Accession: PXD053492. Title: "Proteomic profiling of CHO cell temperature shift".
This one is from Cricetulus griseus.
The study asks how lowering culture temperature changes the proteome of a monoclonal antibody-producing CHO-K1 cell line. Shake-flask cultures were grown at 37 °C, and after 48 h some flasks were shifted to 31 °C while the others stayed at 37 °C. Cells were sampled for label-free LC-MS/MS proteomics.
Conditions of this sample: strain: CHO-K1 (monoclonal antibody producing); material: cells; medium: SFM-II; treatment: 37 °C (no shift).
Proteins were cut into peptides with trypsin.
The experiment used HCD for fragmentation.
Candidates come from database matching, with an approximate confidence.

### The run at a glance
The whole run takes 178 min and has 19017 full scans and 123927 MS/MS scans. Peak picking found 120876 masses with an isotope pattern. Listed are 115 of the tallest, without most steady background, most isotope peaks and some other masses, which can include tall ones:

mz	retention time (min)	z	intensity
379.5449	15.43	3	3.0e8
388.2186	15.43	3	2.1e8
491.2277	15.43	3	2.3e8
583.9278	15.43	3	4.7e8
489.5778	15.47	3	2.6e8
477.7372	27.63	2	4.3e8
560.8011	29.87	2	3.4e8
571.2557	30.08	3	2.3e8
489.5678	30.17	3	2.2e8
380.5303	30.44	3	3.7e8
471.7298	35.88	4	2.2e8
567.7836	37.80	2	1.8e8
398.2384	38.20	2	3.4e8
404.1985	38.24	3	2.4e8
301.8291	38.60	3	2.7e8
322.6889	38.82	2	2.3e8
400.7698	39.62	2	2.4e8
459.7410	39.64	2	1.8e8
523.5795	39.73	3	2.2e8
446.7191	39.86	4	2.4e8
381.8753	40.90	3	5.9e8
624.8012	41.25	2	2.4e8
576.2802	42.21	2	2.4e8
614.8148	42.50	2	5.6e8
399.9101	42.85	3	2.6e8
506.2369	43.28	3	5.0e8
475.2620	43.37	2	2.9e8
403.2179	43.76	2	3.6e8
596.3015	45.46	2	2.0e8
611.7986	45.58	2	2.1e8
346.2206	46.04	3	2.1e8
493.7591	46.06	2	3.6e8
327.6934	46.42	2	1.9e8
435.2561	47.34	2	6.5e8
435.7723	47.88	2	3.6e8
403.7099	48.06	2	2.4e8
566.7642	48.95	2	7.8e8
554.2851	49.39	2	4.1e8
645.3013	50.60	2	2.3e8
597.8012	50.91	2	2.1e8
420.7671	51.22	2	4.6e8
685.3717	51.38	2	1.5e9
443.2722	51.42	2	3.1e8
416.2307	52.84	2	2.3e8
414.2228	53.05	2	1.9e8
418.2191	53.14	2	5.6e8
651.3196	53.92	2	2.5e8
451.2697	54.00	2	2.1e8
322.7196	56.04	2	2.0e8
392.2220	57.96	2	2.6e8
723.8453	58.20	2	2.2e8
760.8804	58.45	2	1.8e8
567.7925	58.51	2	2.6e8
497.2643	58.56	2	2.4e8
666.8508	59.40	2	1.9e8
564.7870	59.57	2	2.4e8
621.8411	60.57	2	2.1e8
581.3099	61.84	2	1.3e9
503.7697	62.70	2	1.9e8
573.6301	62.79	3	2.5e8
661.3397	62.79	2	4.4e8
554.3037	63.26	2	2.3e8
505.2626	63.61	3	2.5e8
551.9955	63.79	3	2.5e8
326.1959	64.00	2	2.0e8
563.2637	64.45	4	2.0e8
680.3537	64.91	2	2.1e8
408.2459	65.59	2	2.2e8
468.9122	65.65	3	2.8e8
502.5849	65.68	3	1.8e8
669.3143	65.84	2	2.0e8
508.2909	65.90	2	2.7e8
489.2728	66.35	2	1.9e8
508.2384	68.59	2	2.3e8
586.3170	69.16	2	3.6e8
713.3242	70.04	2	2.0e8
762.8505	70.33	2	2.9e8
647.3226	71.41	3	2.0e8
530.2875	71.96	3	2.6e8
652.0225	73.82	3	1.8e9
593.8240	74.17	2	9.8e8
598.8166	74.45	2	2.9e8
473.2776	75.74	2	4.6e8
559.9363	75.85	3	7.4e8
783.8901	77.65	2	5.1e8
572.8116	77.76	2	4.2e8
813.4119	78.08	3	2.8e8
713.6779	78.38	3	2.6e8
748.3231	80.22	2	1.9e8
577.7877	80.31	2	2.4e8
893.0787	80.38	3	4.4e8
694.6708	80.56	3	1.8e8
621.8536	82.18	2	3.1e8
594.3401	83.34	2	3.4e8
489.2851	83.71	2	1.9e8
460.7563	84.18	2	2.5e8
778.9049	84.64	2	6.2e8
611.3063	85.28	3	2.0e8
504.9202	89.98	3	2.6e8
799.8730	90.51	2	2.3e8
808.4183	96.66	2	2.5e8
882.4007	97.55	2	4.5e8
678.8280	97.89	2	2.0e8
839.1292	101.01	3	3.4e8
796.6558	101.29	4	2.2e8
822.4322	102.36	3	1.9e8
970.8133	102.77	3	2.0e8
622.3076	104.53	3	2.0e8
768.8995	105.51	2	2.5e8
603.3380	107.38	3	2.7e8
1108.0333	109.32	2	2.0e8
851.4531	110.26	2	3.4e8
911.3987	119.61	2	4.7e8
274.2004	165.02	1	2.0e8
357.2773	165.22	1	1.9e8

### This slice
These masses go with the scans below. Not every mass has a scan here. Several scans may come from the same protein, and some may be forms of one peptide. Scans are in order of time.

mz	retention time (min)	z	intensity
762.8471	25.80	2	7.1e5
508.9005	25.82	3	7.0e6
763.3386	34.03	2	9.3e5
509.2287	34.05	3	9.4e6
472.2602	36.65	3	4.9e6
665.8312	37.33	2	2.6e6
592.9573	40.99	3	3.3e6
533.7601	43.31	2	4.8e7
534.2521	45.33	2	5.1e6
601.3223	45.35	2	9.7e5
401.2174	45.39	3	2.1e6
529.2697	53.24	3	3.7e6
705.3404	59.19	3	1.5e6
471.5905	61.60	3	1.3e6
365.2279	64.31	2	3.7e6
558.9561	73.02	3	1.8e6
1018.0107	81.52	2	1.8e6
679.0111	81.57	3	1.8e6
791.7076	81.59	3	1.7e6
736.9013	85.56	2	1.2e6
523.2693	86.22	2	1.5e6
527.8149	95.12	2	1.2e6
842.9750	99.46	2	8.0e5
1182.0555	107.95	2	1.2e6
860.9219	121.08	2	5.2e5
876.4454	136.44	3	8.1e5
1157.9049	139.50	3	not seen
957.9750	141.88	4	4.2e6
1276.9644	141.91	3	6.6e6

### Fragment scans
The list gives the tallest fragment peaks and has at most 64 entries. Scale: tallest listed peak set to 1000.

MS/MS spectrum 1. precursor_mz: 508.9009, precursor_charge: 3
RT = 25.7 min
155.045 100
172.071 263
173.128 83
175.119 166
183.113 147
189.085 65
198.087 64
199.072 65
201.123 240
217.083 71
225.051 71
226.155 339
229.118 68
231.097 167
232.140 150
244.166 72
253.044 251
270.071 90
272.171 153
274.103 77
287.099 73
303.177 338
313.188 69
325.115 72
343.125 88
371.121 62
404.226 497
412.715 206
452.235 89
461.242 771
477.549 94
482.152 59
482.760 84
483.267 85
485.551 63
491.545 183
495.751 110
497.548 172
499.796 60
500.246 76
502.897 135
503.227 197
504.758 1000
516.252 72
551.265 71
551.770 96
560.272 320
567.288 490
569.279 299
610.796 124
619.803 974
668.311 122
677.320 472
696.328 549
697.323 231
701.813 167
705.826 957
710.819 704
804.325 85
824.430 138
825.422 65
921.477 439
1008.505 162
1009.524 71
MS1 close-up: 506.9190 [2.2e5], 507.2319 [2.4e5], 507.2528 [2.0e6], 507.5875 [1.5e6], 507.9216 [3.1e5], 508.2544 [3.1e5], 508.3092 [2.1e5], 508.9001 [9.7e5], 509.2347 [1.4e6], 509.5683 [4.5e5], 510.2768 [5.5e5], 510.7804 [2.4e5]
Candidates, best first: {"NGDTESPKEYTAGR": "near certain"}
Source protein: a variant or close relative of Protein disulfide-isomerase (P4HB, Q8R4U2)
Identified fragments:
155.045 → b2-NH3
172.071 → b2
175.119 → y1
189.085 → DT-CO internal
199.072 → DT-H2O internal
217.083 → DT internal
226.155 → PK internal
231.097 → TE internal
232.140 → y2
270.071 → b3-NH3
274.103 → GDT internal
287.099 → b3
303.177 → y3
313.188 → SPK internal
371.121 → b4-NH3
404.226 → y4
412.715 → y7++
452.235 → y8-H2O++
461.242 → y8++
495.751 → y9-H2O++
502.897 → p-H2O+++
503.227 → p-NH3+++
504.758 → y9++
560.272 → y10-H2O++
567.288 → y5
569.279 → y10++
610.796 → y11-H2O++
619.803 → y11++
668.311 → y12-H2O++
677.320 → y12++
696.328 → y6
705.826 → y13++
824.430 → y7
921.477 → y8
1008.505 → y9

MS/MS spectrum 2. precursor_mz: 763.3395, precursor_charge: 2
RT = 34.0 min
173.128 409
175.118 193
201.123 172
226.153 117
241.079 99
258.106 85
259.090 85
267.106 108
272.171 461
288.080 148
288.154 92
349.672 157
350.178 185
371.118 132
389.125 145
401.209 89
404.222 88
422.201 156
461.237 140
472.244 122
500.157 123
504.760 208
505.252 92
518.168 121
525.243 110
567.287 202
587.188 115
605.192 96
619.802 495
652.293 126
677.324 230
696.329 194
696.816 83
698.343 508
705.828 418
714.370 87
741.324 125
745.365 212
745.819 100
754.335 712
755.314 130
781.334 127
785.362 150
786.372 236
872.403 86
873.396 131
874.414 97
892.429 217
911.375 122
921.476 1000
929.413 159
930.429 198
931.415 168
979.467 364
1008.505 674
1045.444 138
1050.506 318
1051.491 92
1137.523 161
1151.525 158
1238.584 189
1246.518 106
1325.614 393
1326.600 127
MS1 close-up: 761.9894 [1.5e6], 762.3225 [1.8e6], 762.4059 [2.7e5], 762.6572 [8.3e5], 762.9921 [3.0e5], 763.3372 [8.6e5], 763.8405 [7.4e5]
Compared with scan 1, the neutral mass is about 0.98 Da heavier. Recurring here: scan 1's y6, y8, y8++, y9, y9++, y11++, y12++ and y13++. Shifted by that mass: scan 1's b3 to 288.080.
Candidates, best first: {"N(+0.98)GDTESPKEYTAGR": "near certain"}
Source protein: a variant or close relative of Protein disulfide-isomerase (P4HB, Q8R4U2)
Identified fragments:
175.118 → y1
226.153 → PK internal
288.080 → b3
371.118 → b4-H2O
389.125 → b4
404.222 → y4
461.237 → y8++
500.157 → b5-H2O
504.760 → y9++
518.168 → b5
567.287 → y5
587.188 → b6-H2O
605.192 → b6
619.802 → y11++
677.324 → y12++
696.329 → y6
696.816 → y13-H2O++
705.828 → y13++
754.335 → p-H2O++
921.476 → y8
1008.505 → y9
1238.584 → y11

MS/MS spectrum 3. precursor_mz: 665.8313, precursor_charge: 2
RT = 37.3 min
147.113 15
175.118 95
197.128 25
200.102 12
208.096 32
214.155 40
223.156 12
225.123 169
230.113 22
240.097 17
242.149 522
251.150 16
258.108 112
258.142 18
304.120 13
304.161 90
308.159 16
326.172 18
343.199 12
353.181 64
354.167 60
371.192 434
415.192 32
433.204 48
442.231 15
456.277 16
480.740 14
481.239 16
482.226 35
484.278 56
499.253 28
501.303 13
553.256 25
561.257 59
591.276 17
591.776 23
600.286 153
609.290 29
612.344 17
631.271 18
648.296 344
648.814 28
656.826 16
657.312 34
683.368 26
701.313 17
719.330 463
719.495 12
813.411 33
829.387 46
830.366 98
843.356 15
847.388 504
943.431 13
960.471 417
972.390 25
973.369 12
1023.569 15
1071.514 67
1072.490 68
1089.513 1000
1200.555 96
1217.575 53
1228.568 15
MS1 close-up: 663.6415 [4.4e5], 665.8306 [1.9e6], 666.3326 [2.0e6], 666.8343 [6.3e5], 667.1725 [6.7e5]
Candidates, best first: {"IQELQASQEER": "near certain"}
Source protein: Mitotic spindle assembly checkpoint protein MAD1 (MAD1L1, Q80YF0)
Identified fragments:
175.118 → y1
200.102 → QA internal
214.155 → a2
225.123 → b2-NH3
230.113 → QE-CO internal
240.097 → QE-H2O internal
242.149 → b2
258.108 → QE internal
304.161 → y2
343.199 → a3
353.181 → b3-H2O
354.167 → b3-NH3
371.192 → b3
415.192 → y3-H2O
433.204 → y3
442.231 → ELQA internal
456.277 → a4
480.740 → y8++
481.239 → y8++ iso1
484.278 → b4
499.253 → QELQ internal
561.257 → y4
600.286 → y10-H2O++
609.290 → y10++
631.271 → y5-NH3
648.296 → y5
656.826 → p-H2O++
657.312 → p-NH3++
683.368 → b6
701.313 → y6-H2O
719.330 → y6
830.366 → y7-NH3
847.388 → y7
960.471 → y8
1071.514 → y9-H2O
1072.490 → y9-NH3
1089.513 → y9
1200.555 → y10-NH3
1217.575 → y10

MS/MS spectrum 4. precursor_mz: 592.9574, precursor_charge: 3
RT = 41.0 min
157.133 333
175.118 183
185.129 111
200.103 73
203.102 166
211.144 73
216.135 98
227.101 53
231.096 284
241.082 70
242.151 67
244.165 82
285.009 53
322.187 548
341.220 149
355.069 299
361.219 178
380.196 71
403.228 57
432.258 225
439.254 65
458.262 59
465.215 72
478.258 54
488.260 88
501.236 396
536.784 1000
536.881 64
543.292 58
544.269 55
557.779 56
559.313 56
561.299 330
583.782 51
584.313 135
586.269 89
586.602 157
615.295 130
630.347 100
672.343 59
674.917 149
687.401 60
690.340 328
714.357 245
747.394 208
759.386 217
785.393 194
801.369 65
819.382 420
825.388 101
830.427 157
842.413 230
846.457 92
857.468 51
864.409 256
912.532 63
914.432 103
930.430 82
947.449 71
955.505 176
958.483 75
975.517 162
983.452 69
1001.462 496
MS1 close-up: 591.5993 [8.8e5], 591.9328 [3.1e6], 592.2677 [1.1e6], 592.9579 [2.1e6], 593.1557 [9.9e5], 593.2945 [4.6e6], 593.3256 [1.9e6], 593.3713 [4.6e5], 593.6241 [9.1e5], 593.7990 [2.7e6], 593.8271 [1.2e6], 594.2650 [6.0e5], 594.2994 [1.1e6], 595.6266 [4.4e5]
Candidates, best first: {"SKLETAEAQEEEASVR": "near certain"}
Source protein: WD repeat-containing protein 46 (Wdr46, A0A9J7J6X9)
Identified fragments:
175.118 → y1
216.135 → b2
361.219 → y3
380.196 → b7++
432.258 → y4
458.262 → b4
465.215 → y8-H2O++
501.236 → y9-NH3++
543.292 → y5-H2O
544.269 → b10++
559.313 → b5
561.299 → y5
630.347 → b6
672.343 → y6-H2O
690.340 → y6
759.386 → b7
801.369 → y7-H2O
819.382 → y7
830.427 → b8
930.430 → y8-NH3
947.449 → y8
958.483 → b9
1001.462 → y9-NH3

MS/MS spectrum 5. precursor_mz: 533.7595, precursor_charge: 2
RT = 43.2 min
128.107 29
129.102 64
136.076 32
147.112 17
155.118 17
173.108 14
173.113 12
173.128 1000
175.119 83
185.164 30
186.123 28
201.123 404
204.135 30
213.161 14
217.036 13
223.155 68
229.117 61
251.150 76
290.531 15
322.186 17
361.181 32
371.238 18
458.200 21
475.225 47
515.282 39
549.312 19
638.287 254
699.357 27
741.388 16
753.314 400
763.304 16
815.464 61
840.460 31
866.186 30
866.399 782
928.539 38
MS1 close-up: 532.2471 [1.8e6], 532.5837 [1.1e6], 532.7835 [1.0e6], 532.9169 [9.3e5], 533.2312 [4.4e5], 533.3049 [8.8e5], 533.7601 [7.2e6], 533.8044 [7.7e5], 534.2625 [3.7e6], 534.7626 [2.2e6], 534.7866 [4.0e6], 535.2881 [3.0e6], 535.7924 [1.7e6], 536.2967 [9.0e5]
Candidates, best first: {"TVIDYNGER": "near certain"}
Source protein: Protein disulfide-isomerase (P4HB, Q8R4U2)
Identified fragments:
136.076 → immonium Y
173.128 → a2
175.119 → y1
201.123 → b2
229.117 → ID internal
361.181 → y3
458.200 → y4-NH3
475.225 → y4
638.287 → y5
753.314 → y6
866.399 → y7

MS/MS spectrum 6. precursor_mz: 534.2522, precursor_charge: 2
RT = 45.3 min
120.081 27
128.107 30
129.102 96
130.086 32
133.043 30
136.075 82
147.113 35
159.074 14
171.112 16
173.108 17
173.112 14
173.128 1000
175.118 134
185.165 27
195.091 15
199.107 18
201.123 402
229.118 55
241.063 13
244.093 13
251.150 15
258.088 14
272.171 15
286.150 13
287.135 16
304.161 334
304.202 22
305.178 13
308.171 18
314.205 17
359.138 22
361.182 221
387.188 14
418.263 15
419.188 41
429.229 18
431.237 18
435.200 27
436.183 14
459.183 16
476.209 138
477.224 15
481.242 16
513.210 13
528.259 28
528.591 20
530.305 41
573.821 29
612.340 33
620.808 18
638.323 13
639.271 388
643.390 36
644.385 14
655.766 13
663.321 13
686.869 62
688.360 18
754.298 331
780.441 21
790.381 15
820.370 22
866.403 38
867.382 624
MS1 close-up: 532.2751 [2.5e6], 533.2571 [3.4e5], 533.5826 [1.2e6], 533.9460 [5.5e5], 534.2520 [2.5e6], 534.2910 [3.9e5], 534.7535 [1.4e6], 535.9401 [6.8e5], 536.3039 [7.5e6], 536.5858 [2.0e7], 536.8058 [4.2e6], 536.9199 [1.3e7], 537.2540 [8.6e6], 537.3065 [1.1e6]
Compared with scan 5, this peptide measures about 0.99 Da heavier. Recurring here: that scan's b2, y1 and y3. Moved by the same mass: scan 5's y4 to 476.209, y5 to 639.271, y6 to 754.298, y7 to 867.382.
Candidates, best first: {"TVIDYN(+0.98)GER": "near certain"}
Source protein: Protein disulfide-isomerase (P4HB, Q8R4U2)
Identified fragments:
136.075 → immonium Y
173.128 → a2
175.118 → y1
201.123 → b2
229.118 → ID internal
286.150 → y2-H2O
287.135 → y2-NH3
304.161 → y2
314.205 → b3
361.182 → y3
429.229 → b4
459.183 → y4-NH3
476.209 → y4
639.271 → y5
754.298 → y6
867.382 → y7

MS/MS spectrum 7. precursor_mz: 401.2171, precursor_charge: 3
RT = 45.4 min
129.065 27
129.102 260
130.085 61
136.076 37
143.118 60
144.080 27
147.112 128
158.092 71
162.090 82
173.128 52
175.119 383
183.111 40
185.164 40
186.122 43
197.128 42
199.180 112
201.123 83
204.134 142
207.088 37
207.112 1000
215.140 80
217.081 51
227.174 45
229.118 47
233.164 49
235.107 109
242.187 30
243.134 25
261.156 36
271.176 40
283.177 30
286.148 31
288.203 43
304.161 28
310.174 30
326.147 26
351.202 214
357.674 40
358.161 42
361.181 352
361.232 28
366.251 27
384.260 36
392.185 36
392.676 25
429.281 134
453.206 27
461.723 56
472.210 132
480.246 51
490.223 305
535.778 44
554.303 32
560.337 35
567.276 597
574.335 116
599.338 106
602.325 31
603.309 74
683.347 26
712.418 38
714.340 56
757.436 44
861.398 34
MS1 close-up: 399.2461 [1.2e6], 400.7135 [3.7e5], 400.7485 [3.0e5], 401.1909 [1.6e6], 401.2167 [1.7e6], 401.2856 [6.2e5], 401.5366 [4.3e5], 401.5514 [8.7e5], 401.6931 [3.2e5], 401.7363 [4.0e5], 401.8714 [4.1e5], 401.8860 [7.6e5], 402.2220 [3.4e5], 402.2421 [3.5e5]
Candidates, best first: {"LKVEELEGER": "near certain"}
Source protein: Mitotic spindle assembly checkpoint protein MAD1 (MAD1L1, Q80YF0)
Identified fragments:
158.092 → y1-NH3
175.119 → y1
242.187 → b2
286.148 → y2-H2O
304.161 → y2
357.674 → y6-H2O++
358.161 → y6-NH3++
361.181 → y3
472.210 → y4-H2O
490.223 → y4
535.778 → y9-H2O++
599.338 → b5
603.309 → y5
712.418 → b6
714.340 → y6-H2O
861.398 → y7

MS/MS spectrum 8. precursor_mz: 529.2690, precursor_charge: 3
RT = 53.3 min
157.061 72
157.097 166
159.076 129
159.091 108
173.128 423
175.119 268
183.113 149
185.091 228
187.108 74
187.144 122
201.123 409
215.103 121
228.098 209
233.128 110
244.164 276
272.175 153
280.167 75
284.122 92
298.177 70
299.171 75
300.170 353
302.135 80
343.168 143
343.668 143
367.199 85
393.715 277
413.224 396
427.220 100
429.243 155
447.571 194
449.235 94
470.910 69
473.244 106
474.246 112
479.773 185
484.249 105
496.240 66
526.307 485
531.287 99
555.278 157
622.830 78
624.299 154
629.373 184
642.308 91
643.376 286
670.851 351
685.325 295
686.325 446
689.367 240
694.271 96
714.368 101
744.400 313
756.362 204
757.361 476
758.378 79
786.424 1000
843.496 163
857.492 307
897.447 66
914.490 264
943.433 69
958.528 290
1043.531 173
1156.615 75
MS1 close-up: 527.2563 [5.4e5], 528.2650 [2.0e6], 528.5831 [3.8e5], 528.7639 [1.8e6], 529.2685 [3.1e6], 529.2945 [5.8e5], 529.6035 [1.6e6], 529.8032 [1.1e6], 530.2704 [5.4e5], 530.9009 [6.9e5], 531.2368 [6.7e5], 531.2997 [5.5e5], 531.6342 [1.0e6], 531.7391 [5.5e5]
Candidates, best first: {"ASSPSLEQPYLTHR": "near certain"}
Source protein: WD repeat-containing protein 46 (Wdr46, A0A9J7J6X9)
Identified fragments:
159.076 → b2
175.119 → y1
228.098 → b3-H2O
280.167 → PSL-H2O internal
298.177 → PSL internal
393.715 → y6++
413.224 → y3
427.220 → PSLE internal
447.571 → y11+++
449.235 → y7-NH3++
526.307 → y4
555.278 → PSLEQ internal
670.851 → y11++
689.367 → y5
714.368 → y12++
786.424 → y6
914.490 → y7
1043.531 → y8
1156.615 → y9
Probably mixed in: VTLDWAKPK [z=2] - b2 201.123, y2 244.164, y5 629.373, y6 744.400, y7 857.492, y8 958.528

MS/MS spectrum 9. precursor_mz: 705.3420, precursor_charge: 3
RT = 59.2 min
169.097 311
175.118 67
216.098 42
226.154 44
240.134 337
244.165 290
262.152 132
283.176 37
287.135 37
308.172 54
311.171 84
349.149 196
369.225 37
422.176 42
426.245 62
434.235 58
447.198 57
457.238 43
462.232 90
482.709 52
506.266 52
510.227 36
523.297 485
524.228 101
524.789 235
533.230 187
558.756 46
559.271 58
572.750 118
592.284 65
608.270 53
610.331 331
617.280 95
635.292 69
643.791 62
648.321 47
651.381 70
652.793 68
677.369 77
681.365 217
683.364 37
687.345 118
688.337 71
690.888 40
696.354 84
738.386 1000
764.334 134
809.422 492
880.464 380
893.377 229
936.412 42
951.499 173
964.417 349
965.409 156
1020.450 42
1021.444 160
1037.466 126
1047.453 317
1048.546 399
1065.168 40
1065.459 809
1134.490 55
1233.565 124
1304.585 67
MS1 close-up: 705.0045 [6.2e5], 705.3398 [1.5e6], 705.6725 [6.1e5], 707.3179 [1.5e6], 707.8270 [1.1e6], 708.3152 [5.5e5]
Candidates, best first: {"RYWEEEATPAAAGASPGPPR via the M+1 peak": "near certain"}
Source protein: WD repeat-containing protein 46 (Wdr46, A0A9J7J6X9)
Identified fragments:
169.097 → PA internal
175.118 → y1
216.098 → GAS internal
240.134 → PAA internal
262.152 → y5++
287.135 → AGAS internal
311.171 → PAAA internal
369.225 → y3
426.245 → y4
447.198 → b6++
482.709 → b7++
506.266 → y5-NH3
523.297 → y5
524.228 → b8-H2O++
533.230 → b8++
572.750 → b9-H2O++
608.270 → b10-H2O++
610.331 → y6
617.280 → b10++
635.292 → b4
643.791 → b11-H2O++
652.793 → b11++
681.365 → y7
738.386 → y8
764.334 → b5
809.422 → y9
880.464 → y10
893.377 → b6
936.412 → a7
951.499 → y11
964.417 → b7
1037.466 → a8
1047.453 → b8-H2O
1048.546 → y12
1065.459 → b8
1233.565 → b10
1304.585 → b11

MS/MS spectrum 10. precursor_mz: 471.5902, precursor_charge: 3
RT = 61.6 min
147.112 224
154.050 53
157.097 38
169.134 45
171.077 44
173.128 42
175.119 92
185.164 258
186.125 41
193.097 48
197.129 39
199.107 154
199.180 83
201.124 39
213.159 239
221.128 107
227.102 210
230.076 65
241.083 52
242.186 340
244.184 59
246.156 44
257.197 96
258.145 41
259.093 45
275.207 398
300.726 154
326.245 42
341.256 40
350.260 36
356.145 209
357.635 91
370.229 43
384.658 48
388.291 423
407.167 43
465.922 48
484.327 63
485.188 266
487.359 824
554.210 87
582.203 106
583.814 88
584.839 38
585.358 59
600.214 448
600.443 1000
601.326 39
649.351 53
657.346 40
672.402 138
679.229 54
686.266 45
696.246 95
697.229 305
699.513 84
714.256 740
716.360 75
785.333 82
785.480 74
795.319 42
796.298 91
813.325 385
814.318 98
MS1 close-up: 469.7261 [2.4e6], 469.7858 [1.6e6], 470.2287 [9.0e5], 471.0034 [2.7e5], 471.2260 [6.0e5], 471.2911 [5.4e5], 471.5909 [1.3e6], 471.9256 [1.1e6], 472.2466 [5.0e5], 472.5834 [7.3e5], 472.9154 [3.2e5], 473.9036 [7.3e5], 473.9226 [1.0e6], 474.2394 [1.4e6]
Candidates, best first: {"PEEEDNVLVLKK": "near certain"}
Source protein: Protein disulfide-isomerase (P4HB, Q8R4U2)
Identified fragments:
147.112 → y1
185.164 → VL-CO internal
199.107 → a2
213.159 → VL internal
227.102 → b2
230.076 → DN internal
241.083 → EE-H2O internal
242.186 → LK internal
244.184 → y4++
257.197 → y2-H2O
259.093 → EE internal
275.207 → y2
300.726 → y5++
326.245 → LVL internal
341.256 → VLK internal
350.260 → y6++
356.145 → b3
388.291 → y3
485.188 → b4
487.359 → y4
582.203 → b5-H2O
600.214 → b5
600.443 → y5
649.351 → y11-H2O++
686.266 → a6
696.246 → b6-H2O
697.229 → b6-NH3
699.513 → y6
714.256 → b6
785.333 → a7
795.319 → b7-H2O
796.298 → b7-NH3
813.325 → b7

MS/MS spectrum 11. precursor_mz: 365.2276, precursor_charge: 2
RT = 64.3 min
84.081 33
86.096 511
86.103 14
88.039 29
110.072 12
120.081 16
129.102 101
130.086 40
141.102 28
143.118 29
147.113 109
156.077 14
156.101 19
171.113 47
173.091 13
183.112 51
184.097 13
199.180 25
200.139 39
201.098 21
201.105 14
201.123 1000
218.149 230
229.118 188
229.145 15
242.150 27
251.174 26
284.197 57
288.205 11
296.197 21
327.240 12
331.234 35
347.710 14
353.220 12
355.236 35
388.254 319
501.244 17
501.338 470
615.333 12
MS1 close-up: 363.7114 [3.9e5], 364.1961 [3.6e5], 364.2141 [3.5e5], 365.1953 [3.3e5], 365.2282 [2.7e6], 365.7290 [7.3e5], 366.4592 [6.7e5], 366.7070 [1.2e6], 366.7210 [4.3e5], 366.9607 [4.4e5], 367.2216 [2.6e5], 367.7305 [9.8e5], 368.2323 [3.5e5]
Candidates, best first: {"DLIGIAK": "toss-up", "DLLGLAK": "long shot"}
Leucine and isoleucine cannot be told apart here.
Source protein: Probable ATP-dependent RNA helicase DDX46 (I79_003884, G3H160), if the peptide is right
Identified fragments under the best match:
84.081 → immonium K-NH3
86.096 → immonium L/I
88.039 → a1
129.102 → y1-H2O
130.086 → y1-NH3
143.118 → IG-CO internal
147.113 → y1
171.113 → IG internal
200.139 → y2-H2O
201.123 → a2
218.149 → y2
229.118 → b2
242.150 → GIA internal
251.174 → y5++
284.197 → LIG internal
331.234 → y3
355.236 → IGIA internal
388.254 → y4
501.338 → y5

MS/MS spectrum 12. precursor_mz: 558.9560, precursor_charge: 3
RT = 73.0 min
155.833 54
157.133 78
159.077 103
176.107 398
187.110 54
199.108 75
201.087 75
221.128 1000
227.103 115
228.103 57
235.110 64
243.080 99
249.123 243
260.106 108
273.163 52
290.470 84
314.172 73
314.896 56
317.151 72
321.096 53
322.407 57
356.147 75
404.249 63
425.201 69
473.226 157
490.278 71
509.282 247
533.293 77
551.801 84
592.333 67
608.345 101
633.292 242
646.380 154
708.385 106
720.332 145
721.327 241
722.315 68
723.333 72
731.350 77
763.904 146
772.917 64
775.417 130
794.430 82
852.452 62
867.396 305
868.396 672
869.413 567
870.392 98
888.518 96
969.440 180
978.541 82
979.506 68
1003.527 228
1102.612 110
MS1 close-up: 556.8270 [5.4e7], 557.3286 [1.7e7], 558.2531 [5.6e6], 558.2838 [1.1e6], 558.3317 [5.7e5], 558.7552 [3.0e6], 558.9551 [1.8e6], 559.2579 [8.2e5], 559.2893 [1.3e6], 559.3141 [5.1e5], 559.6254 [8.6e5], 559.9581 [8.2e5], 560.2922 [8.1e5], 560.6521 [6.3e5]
Candidates, best first: {"MQEALVDLELEKEK": "near certain"}
Source protein: Mitotic spindle assembly checkpoint protein MAD1 (MAD1L1, Q80YF0)
Identified fragments:
243.080 → b2-NH3
260.106 → b2
404.249 → y3
533.293 → y4
551.801 → y9++
608.345 → y10++
646.380 → y5
708.385 → y12++
763.904 → y13-NH3++
775.417 → y6
888.518 → y7
1003.527 → y8
1102.612 → y9

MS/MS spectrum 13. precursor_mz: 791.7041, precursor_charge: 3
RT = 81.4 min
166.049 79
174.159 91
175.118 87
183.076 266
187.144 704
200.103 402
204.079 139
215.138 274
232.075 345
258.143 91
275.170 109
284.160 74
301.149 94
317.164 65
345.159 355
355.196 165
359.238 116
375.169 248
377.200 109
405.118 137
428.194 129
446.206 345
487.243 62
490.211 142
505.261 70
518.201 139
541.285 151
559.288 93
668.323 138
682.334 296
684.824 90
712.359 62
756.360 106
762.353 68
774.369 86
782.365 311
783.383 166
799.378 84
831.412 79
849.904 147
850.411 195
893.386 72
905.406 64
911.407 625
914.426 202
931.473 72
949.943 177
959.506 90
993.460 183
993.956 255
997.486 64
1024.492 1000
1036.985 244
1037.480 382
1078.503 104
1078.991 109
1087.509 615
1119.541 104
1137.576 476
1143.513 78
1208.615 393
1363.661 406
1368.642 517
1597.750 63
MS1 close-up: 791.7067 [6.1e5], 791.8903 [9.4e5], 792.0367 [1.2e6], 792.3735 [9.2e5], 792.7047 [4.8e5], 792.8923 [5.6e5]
Candidates, best first: {"AQTSSAETSFPFC(+57.02)KEEVDALR": "near certain"}
Source protein: Mitotic spindle assembly checkpoint protein MAD1 (MAD1L1, Q80YF0)
Identified fragments:
175.118 → y1
183.076 → b2-NH3
200.103 → b2
301.149 → b3
359.238 → y3
682.334 → y11++
799.378 → y13++
831.412 → y7
849.904 → y14++
850.411 → y14++ iso1
905.406 → y15-H2O++
914.426 → y15++
949.943 → y16++
959.506 → y8
993.460 → y17++
993.956 → y17++ iso1
1036.985 → y18++
1037.480 → y18++ iso1
1078.503 → y19-H2O++
1078.991 → y19-NH3++
1087.509 → y19++
1119.541 → y9
1363.661 → y11
1597.750 → y13
Probably mixed in: TIC(+57.02)AILENYQTEK [z=2] - b2 215.138, b3 375.169, y3 377.200, b4 446.206, y4 505.261, b5 559.288, y5 668.323, y6 782.365, y7 911.407, y8 1024.492, y9 1137.576, y11 1368.642

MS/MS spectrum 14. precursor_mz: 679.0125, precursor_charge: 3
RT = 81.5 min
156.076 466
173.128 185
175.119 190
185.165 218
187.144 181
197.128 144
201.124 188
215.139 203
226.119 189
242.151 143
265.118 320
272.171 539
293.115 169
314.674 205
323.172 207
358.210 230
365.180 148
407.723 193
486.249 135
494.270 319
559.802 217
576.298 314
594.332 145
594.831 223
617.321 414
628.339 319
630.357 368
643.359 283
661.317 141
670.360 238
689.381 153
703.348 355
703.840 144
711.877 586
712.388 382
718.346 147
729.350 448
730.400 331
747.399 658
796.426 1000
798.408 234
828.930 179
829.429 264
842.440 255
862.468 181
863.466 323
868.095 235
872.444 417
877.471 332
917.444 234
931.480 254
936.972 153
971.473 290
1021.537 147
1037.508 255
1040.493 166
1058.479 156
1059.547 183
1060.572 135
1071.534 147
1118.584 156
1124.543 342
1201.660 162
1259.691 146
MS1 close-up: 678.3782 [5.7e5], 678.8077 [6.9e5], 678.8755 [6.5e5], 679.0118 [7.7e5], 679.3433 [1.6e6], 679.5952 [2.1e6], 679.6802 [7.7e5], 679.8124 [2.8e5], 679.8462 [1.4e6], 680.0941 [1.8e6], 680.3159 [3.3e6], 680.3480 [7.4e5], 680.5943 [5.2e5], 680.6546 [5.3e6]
Candidates, best first: {"TLSGAQDPFPGPAPAPVEGAR": "very likely"}
Source protein: WD repeat-containing protein 46 (Wdr46, A0A9J7J6X9)
Identified fragments:
175.119 → y1
187.144 → a2
197.128 → b2-H2O
215.139 → b2
314.674 → y6++
559.802 → y12++
628.339 → y6
796.426 → y8
917.444 → b9
1021.537 → y11
1118.584 → y12

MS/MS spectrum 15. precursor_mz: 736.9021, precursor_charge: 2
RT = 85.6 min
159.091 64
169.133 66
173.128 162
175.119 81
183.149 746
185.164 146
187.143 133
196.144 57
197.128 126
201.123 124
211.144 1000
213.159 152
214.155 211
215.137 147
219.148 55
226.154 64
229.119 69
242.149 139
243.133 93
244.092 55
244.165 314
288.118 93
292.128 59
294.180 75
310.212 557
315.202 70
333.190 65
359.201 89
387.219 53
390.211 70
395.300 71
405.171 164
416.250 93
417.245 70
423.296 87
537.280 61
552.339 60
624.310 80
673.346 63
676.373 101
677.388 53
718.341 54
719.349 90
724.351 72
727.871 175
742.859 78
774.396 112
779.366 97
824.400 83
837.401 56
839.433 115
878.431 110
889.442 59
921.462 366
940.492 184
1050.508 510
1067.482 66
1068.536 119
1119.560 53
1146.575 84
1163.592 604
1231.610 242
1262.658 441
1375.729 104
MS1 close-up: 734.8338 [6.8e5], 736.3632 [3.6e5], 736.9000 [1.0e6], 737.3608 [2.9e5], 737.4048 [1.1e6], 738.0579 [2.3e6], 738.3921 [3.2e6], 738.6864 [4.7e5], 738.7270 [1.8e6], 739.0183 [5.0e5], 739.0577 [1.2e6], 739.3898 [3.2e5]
Candidates, best first: {"PLVIEFTEQTAPK": "near certain"}
Source protein: Protein disulfide-isomerase (P4HB, Q8R4U2)
Identified fragments:
183.149 → a2
185.164 → LV-CO internal
211.144 → b2
213.159 → LV internal
215.137 → IE-CO internal
226.154 → y2-H2O
243.133 → IE internal
244.165 → y2
310.212 → b3
315.202 → y3
395.300 → a4
416.250 → y4
423.296 → b4
552.339 → b5
673.346 → y6
774.396 → y7
921.462 → y8
1050.508 → y9
1146.575 → y10-NH3
1163.592 → y10
1262.658 → y11

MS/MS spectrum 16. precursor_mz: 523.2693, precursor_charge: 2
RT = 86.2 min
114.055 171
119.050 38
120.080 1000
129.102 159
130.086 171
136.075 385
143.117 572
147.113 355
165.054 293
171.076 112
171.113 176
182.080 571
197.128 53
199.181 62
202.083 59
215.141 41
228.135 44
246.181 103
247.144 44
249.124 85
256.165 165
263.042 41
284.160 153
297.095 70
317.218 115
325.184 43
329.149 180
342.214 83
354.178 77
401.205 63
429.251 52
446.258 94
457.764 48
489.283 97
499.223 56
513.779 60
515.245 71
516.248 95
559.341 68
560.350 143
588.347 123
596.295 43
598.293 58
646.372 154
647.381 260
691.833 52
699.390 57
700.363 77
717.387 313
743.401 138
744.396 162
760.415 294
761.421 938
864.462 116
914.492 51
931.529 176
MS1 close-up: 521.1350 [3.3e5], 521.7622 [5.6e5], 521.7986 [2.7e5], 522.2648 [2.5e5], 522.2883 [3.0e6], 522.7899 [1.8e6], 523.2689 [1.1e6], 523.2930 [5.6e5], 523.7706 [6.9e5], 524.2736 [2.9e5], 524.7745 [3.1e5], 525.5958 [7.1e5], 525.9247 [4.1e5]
Candidates, best first: {"KNVFVEFY": "near certain"}
Source protein: Protein disulfide-isomerase (P4HB, Q8R4U2)
Identified fragments:
120.080 → immonium F
136.075 → immonium Y
182.080 → y1
325.184 → b3-NH3
329.149 → y2
342.214 → b3
489.283 → b4
560.350 → a5
588.347 → b5
699.390 → b6-H2O
700.363 → b6-NH3
717.387 → b6
864.462 → b7

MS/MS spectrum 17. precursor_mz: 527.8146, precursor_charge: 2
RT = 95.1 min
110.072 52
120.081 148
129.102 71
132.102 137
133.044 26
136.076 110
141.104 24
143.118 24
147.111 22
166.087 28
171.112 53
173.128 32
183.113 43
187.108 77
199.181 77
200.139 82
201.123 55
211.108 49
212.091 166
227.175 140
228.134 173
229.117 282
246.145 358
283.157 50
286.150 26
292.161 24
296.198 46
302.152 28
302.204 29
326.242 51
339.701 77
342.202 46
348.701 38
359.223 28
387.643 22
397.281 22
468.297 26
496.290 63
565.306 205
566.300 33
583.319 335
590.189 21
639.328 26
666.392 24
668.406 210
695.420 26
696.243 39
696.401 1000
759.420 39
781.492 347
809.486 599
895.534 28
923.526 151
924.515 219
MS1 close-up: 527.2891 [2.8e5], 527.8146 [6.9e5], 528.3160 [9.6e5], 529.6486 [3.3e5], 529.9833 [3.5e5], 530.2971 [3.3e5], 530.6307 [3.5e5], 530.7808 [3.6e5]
Candidates, best first: {"REPLSLINL": "near certain"}
Source protein: Serine/threonine-protein phosphatase PGAM5, mitochondrial (I79_008141, G3HCD3)
Identified fragments:
132.102 → y1
173.128 → LS-CO internal
183.113 → LS-H2O internal
199.181 → LI-CO internal
201.123 → LS internal
227.175 → LI internal
228.134 → y2-H2O
229.117 → y2-NH3
246.145 → y2
283.157 → b5-H2O++
286.150 → b2
292.161 → b5++
339.701 → b6-H2O++
342.202 → y3-NH3
348.701 → b6++
359.223 → y3
496.290 → b4
565.306 → b5-H2O
566.300 → b5-NH3
583.319 → b5
668.406 → a6
696.401 → b6
781.492 → a7
809.486 → b7
895.534 → a8
923.526 → b8

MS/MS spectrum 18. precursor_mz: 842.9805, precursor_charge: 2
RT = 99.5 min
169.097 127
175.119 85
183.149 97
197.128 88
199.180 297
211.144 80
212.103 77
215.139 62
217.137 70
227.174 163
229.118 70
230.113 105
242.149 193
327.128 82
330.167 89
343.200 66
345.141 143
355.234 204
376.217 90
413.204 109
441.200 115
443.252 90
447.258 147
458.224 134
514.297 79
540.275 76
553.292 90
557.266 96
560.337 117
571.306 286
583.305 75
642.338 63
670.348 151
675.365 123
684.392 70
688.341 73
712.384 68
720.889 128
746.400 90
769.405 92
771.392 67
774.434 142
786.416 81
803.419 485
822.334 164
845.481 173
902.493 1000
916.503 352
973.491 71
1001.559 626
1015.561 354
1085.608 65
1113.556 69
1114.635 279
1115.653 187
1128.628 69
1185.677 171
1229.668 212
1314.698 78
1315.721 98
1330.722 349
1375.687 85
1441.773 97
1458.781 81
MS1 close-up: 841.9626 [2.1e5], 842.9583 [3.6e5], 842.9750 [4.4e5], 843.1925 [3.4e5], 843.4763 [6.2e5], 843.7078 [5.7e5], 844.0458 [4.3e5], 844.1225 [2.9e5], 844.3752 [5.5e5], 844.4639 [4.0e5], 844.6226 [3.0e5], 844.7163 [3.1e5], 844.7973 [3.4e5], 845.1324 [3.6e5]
Candidates, best first: {"ILQTDIVGAVDIASAAK": "very likely"}
Source protein: WD repeat-containing protein 46 (Wdr46, A0A9J7J6X9)
Identified fragments:
199.180 → a2
212.103 → QT-H2O internal
227.174 → b2
229.118 → DI internal
230.113 → QT internal
242.149 → LQ internal
327.128 → QTD-H2O internal
330.167 → TDI internal
345.141 → QTD internal
355.234 → b3
376.217 → y4
447.258 → y5
458.224 → LQTD internal
553.292 → b5-H2O
560.337 → y6
571.306 → b5
675.365 → y7
684.392 → b6
720.889 → y15-H2O++
774.434 → y8
845.481 → y9
902.493 → y10
1001.559 → y11
1114.635 → y12
1229.668 → y13
1330.722 → y14
1458.781 → y15

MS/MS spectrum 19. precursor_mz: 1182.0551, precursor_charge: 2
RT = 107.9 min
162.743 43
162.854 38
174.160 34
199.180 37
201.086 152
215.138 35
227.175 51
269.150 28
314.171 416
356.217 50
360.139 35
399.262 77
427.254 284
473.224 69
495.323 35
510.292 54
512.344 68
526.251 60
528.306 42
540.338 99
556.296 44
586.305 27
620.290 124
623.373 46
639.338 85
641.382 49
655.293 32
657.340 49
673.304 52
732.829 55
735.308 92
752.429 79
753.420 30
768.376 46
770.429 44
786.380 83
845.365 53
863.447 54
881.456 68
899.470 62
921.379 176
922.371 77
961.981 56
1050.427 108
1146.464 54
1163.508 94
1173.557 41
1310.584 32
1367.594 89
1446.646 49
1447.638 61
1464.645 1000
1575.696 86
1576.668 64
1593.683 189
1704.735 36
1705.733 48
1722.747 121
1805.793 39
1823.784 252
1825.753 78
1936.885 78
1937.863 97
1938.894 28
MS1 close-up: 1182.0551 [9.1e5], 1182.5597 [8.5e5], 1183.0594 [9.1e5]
Candidates, best first: {"AELLLTEEPGFLEGEDGEDTAK": "near certain"}
Source protein: WD repeat-containing protein 46 (Wdr46, A0A9J7J6X9)
Identified fragments:
199.180 → LL-CO internal
201.086 → b2
215.138 → LT internal
227.175 → LL internal
314.171 → b3
356.217 → ELL internal
360.139 → TEE internal
399.262 → a4
427.254 → b4
473.224 → LTEE internal
512.344 → a5
540.338 → b5
620.290 → y6
623.373 → b6-H2O
641.382 → b6
732.829 → y14++
735.308 → y7
752.429 → b7-H2O
770.429 → b7
881.456 → b8-H2O
899.470 → b8
921.379 → y9
1050.427 → y10
1146.464 → y11-NH3
1163.508 → y11
1173.557 → p-NH3++
1310.584 → y12
1367.594 → y13
1446.646 → y14-H2O
1447.638 → y14-NH3
1464.645 → y14
1575.696 → y15-H2O
1576.668 → y15-NH3
1593.683 → y15
1704.735 → y16-H2O
1705.733 → y16-H2O iso1
1722.747 → y16
1805.793 → y17-H2O
1823.784 → y17
1936.885 → y18

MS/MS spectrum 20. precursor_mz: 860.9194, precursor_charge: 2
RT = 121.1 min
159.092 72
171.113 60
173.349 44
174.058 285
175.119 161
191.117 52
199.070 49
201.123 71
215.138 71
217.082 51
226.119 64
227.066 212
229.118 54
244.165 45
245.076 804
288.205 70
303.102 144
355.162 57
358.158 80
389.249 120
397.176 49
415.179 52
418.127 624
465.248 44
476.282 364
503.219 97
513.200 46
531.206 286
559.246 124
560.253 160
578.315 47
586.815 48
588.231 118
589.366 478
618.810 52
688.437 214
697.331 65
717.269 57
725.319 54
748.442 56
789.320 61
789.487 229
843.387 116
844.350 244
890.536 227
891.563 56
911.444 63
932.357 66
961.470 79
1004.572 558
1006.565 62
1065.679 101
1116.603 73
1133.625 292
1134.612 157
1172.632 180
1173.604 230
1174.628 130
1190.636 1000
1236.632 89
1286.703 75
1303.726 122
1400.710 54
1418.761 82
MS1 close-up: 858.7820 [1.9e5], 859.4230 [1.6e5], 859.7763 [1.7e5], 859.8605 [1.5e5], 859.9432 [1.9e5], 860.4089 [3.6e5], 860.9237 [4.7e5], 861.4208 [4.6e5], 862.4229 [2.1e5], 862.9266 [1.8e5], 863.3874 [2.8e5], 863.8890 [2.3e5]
Candidates, best first: {"(+42.01)-MEDLGENTTVLSTLR": "near certain"}
Source protein: Mitotic spindle assembly checkpoint protein MAD1 (MAD1L1, Q80YF0)
Identified fragments:
171.113 → LG internal
174.058 → b1
175.119 → y1
201.123 → TV internal
215.138 → TL internal
217.082 → ED-CO internal
227.066 → ED-H2O internal
229.118 → DL internal
245.076 → ED internal
288.205 → y2
303.102 → b2
358.158 → EDL internal
389.249 → y3
415.179 → EDLG internal
418.127 → b3
476.282 → y4
503.219 → a4
513.200 → b4-H2O
531.206 → b4
586.815 → y11-H2O++
588.231 → b5
589.366 → y5
688.437 → y6
717.269 → b6
789.487 → y7
890.536 → y8
932.357 → b8
1004.572 → y9
1116.603 → y10-NH3
1133.625 → y10
1172.632 → y11-H2O
1173.604 → y11-NH3
1190.636 → y11
1286.703 → y12-NH3
1303.726 → y12
1400.710 → y13-H2O
1418.761 → y13

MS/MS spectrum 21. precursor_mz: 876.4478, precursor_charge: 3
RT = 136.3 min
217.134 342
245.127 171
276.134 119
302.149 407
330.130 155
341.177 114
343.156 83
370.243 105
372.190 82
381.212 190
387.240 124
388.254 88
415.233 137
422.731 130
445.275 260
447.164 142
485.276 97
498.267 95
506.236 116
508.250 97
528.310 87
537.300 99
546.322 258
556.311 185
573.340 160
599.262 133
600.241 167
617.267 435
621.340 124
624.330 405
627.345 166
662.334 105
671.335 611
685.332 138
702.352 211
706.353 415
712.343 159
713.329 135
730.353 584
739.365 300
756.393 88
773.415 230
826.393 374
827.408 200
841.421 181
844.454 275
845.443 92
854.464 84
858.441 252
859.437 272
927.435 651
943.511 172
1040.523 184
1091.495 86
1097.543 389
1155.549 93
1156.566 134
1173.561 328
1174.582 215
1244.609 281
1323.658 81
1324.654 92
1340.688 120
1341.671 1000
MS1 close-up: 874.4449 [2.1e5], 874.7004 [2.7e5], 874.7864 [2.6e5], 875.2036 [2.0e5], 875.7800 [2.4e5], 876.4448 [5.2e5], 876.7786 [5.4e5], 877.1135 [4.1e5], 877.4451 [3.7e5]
Candidates, best first: {"QFLLAAEAVDDIPFGITSN(+0.98)SGVFSK": "near certain"}
Source protein: Protein disulfide-isomerase (P4HB, Q8R4U2)
Identified fragments:
217.134 → PF-CO internal
245.127 → PF internal
276.134 → b2
302.149 → PFG internal
330.130 → VDD internal
372.190 → b3-NH3
381.212 → y3
415.233 → IPFG internal
485.276 → b4-NH3
537.300 → y5
556.311 → b5-NH3
573.340 → b5
624.330 → y6
627.345 → b6-NH3
662.334 → y13-H2O++
671.335 → y13++
739.365 → y7
756.393 → b7-NH3
773.415 → b7
826.393 → y8
844.454 → b8
927.435 → y9
943.511 → b9
1040.523 → y10
1097.543 → y11
1155.549 → b11-H2O
1156.566 → b11-NH3
1173.561 → b11
1244.609 → y12
1323.658 → y13-H2O
1324.654 → y13-NH3
1341.671 → y13

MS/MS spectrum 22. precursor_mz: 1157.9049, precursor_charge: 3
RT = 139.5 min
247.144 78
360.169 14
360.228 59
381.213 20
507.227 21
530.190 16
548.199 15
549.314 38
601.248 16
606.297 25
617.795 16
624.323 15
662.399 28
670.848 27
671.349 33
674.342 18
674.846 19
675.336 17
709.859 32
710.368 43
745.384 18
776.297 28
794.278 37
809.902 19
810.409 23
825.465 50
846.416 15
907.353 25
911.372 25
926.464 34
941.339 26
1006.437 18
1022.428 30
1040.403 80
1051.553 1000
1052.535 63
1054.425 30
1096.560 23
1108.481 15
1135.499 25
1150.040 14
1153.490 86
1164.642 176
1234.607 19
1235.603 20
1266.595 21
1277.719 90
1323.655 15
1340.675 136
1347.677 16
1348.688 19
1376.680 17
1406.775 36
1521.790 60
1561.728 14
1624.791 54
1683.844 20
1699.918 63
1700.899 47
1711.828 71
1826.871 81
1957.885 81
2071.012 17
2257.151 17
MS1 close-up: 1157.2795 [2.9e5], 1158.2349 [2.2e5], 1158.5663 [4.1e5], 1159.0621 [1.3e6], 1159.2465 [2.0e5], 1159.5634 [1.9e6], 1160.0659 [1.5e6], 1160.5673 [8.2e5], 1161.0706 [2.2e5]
Candidates, best first: {"DVESDTAKQFLLAAEAVDDIPFGITSNSGVFSK": "very likely"}
Source protein: a variant or close relative of Protein disulfide-isomerase (P4HB, Q8R4U2)
Identified fragments:
381.213 → y3
617.795 → b11++
624.323 → y6
670.848 → y13++
671.349 → y13++ iso1
674.342 → b12++
674.846 → b12++ iso1
709.859 → b13++
745.384 → b14++
809.902 → b15++
810.409 → b15++ iso1
926.464 → y9
1096.560 → y11
1234.607 → b11
1235.603 → b11 iso1
1323.655 → y13-NH3
1340.675 → y13
1347.677 → b12
1348.688 → b12 iso1
1683.844 → y16

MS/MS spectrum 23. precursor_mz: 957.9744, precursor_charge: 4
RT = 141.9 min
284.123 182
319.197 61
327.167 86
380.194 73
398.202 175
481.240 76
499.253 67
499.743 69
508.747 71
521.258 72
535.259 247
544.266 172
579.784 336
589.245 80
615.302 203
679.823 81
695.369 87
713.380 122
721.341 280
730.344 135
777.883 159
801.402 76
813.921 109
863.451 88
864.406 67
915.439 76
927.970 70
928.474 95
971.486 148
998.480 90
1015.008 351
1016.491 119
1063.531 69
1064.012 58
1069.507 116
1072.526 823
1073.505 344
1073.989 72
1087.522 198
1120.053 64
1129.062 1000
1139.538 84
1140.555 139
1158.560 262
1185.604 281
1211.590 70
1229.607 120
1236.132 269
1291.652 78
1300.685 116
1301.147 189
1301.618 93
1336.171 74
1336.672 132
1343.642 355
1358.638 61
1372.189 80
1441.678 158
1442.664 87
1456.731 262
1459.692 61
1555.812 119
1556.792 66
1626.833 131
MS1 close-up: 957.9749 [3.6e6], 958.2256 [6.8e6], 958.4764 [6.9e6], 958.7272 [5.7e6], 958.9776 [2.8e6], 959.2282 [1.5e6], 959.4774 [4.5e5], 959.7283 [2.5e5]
Candidates, best first: {"TGPAATTLSDTAAAETLIDSSEVAVIGFFKDVESDTAK": "near certain"}
Source protein: a variant or close relative of Protein disulfide-isomerase (P4HB, Q8R4U2)
Identified fragments:
319.197 → y3
327.167 → b4
380.194 → b5-H2O
398.202 → b5
481.240 → b6-H2O
499.253 → b6
521.258 → y5
695.369 → b8-H2O
713.380 → b8
813.921 → y15++
863.451 → y16++
915.439 → b10
927.970 → y17++
928.474 → y17++ iso1
971.486 → y18++
998.480 → b11-H2O
1015.008 → y19++
1016.491 → b11
1063.531 → y20-H2O++
1064.012 → y20-NH3++
1069.507 → b12-H2O
1072.526 → y20++
1087.522 → b12
1120.053 → y21-H2O++
1129.062 → y21++
1140.555 → b13-H2O
1158.560 → b13
1185.604 → y22++
1211.590 → b14-H2O
1229.607 → b14
1236.132 → y23++
1291.652 → y24-H2O++
1336.171 → y25++
1336.672 → y25++ iso1
1343.642 → y12
1358.638 → b15
1441.678 → b16-H2O
1456.731 → y13
1459.692 → b16
1555.812 → y14
1626.833 → y15

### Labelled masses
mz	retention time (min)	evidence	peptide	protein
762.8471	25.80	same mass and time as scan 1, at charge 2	NGDTESPKEYTAGR	a variant or close relative of P4HB
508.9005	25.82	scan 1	NGDTESPKEYTAGR	a variant or close relative of P4HB
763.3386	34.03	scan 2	N(+0.98)GDTESPKEYTAGR	a variant or close relative of P4HB
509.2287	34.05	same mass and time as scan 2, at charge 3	N(+0.98)GDTESPKEYTAGR	a variant or close relative of P4HB
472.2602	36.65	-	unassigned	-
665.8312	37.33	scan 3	IQELQASQEER	MAD1L1
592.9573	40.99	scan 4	SKLETAEAQEEEASVR	Wdr46
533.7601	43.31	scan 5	TVIDYNGER	P4HB
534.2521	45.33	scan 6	TVIDYN(+0.98)GER	P4HB
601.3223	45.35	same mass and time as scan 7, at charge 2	LKVEELEGER	MAD1L1
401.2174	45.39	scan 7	LKVEELEGER	MAD1L1
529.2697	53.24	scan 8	ASSPSLEQPYLTHR	Wdr46
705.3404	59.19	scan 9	RYWEEEATPAAAGASPGPPR via the M+1 peak	Wdr46
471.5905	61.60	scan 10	PEEEDNVLVLKK	P4HB
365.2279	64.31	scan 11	DLIGIAK (uncertain)	Probable ATP-dependent RNA helicase DDX46 (G3H160), if the peptide is right
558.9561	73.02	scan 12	MQEALVDLELEKEK	MAD1L1
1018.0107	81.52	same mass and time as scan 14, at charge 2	TLSGAQDPFPGPAPAPVEGAR	Wdr46
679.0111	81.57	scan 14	TLSGAQDPFPGPAPAPVEGAR	Wdr46
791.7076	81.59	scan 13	AQTSSAETSFPFC(+57.02)KEEVDALR	MAD1L1
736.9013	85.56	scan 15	PLVIEFTEQTAPK	P4HB
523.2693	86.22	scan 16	KNVFVEFY	P4HB
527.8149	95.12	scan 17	REPLSLINL	Serine/threonine-protein phosphatase PGAM5, mitochondrial (G3HCD3)
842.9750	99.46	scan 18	ILQTDIVGAVDIASAAK	Wdr46
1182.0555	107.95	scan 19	AELLLTEEPGFLEGEDGEDTAK	Wdr46
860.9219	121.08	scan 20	(+42.01)-MEDLGENTTVLSTLR	MAD1L1
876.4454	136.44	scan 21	QFLLAAEAVDDIPFGITSN(+0.98)SGVFSK	P4HB
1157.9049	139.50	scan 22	DVESDTAKQFLLAAEAVDDIPFGITSNSGVFSK	a variant or close relative of P4HB
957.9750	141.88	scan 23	TGPAATTLSDTAAAETLIDSSEVAVIGFFKDVESDTAK	a variant or close relative of P4HB
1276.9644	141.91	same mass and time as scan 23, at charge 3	TGPAATTLSDTAAAETLIDSSEVAVIGFFKDVESDTAK	a variant or close relative of P4HB

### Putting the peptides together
- Scans 1, 2, 5, 6, 10, 15, 16, 21, 22 and 23: 8 peptides of Protein disulfide-isomerase (P4HB, Q8R4U2) or of its close relatives.
- Scans 3, 7, 12, 13 and 20: 5 peptides of Mitotic spindle assembly checkpoint protein MAD1 (MAD1L1, Q80YF0). These scans cover residues 1-15, 208-218, 296-309 and 482-512 of its 717 residues.
- Scans 4, 8, 9, 14, 18 and 19: 6 peptides of WD repeat-containing protein 46 (Wdr46, A0A9J7J6X9). These scans cover residues 27-46, 90-110, 130-145, 149-187 and 432-445 of its 611 residues.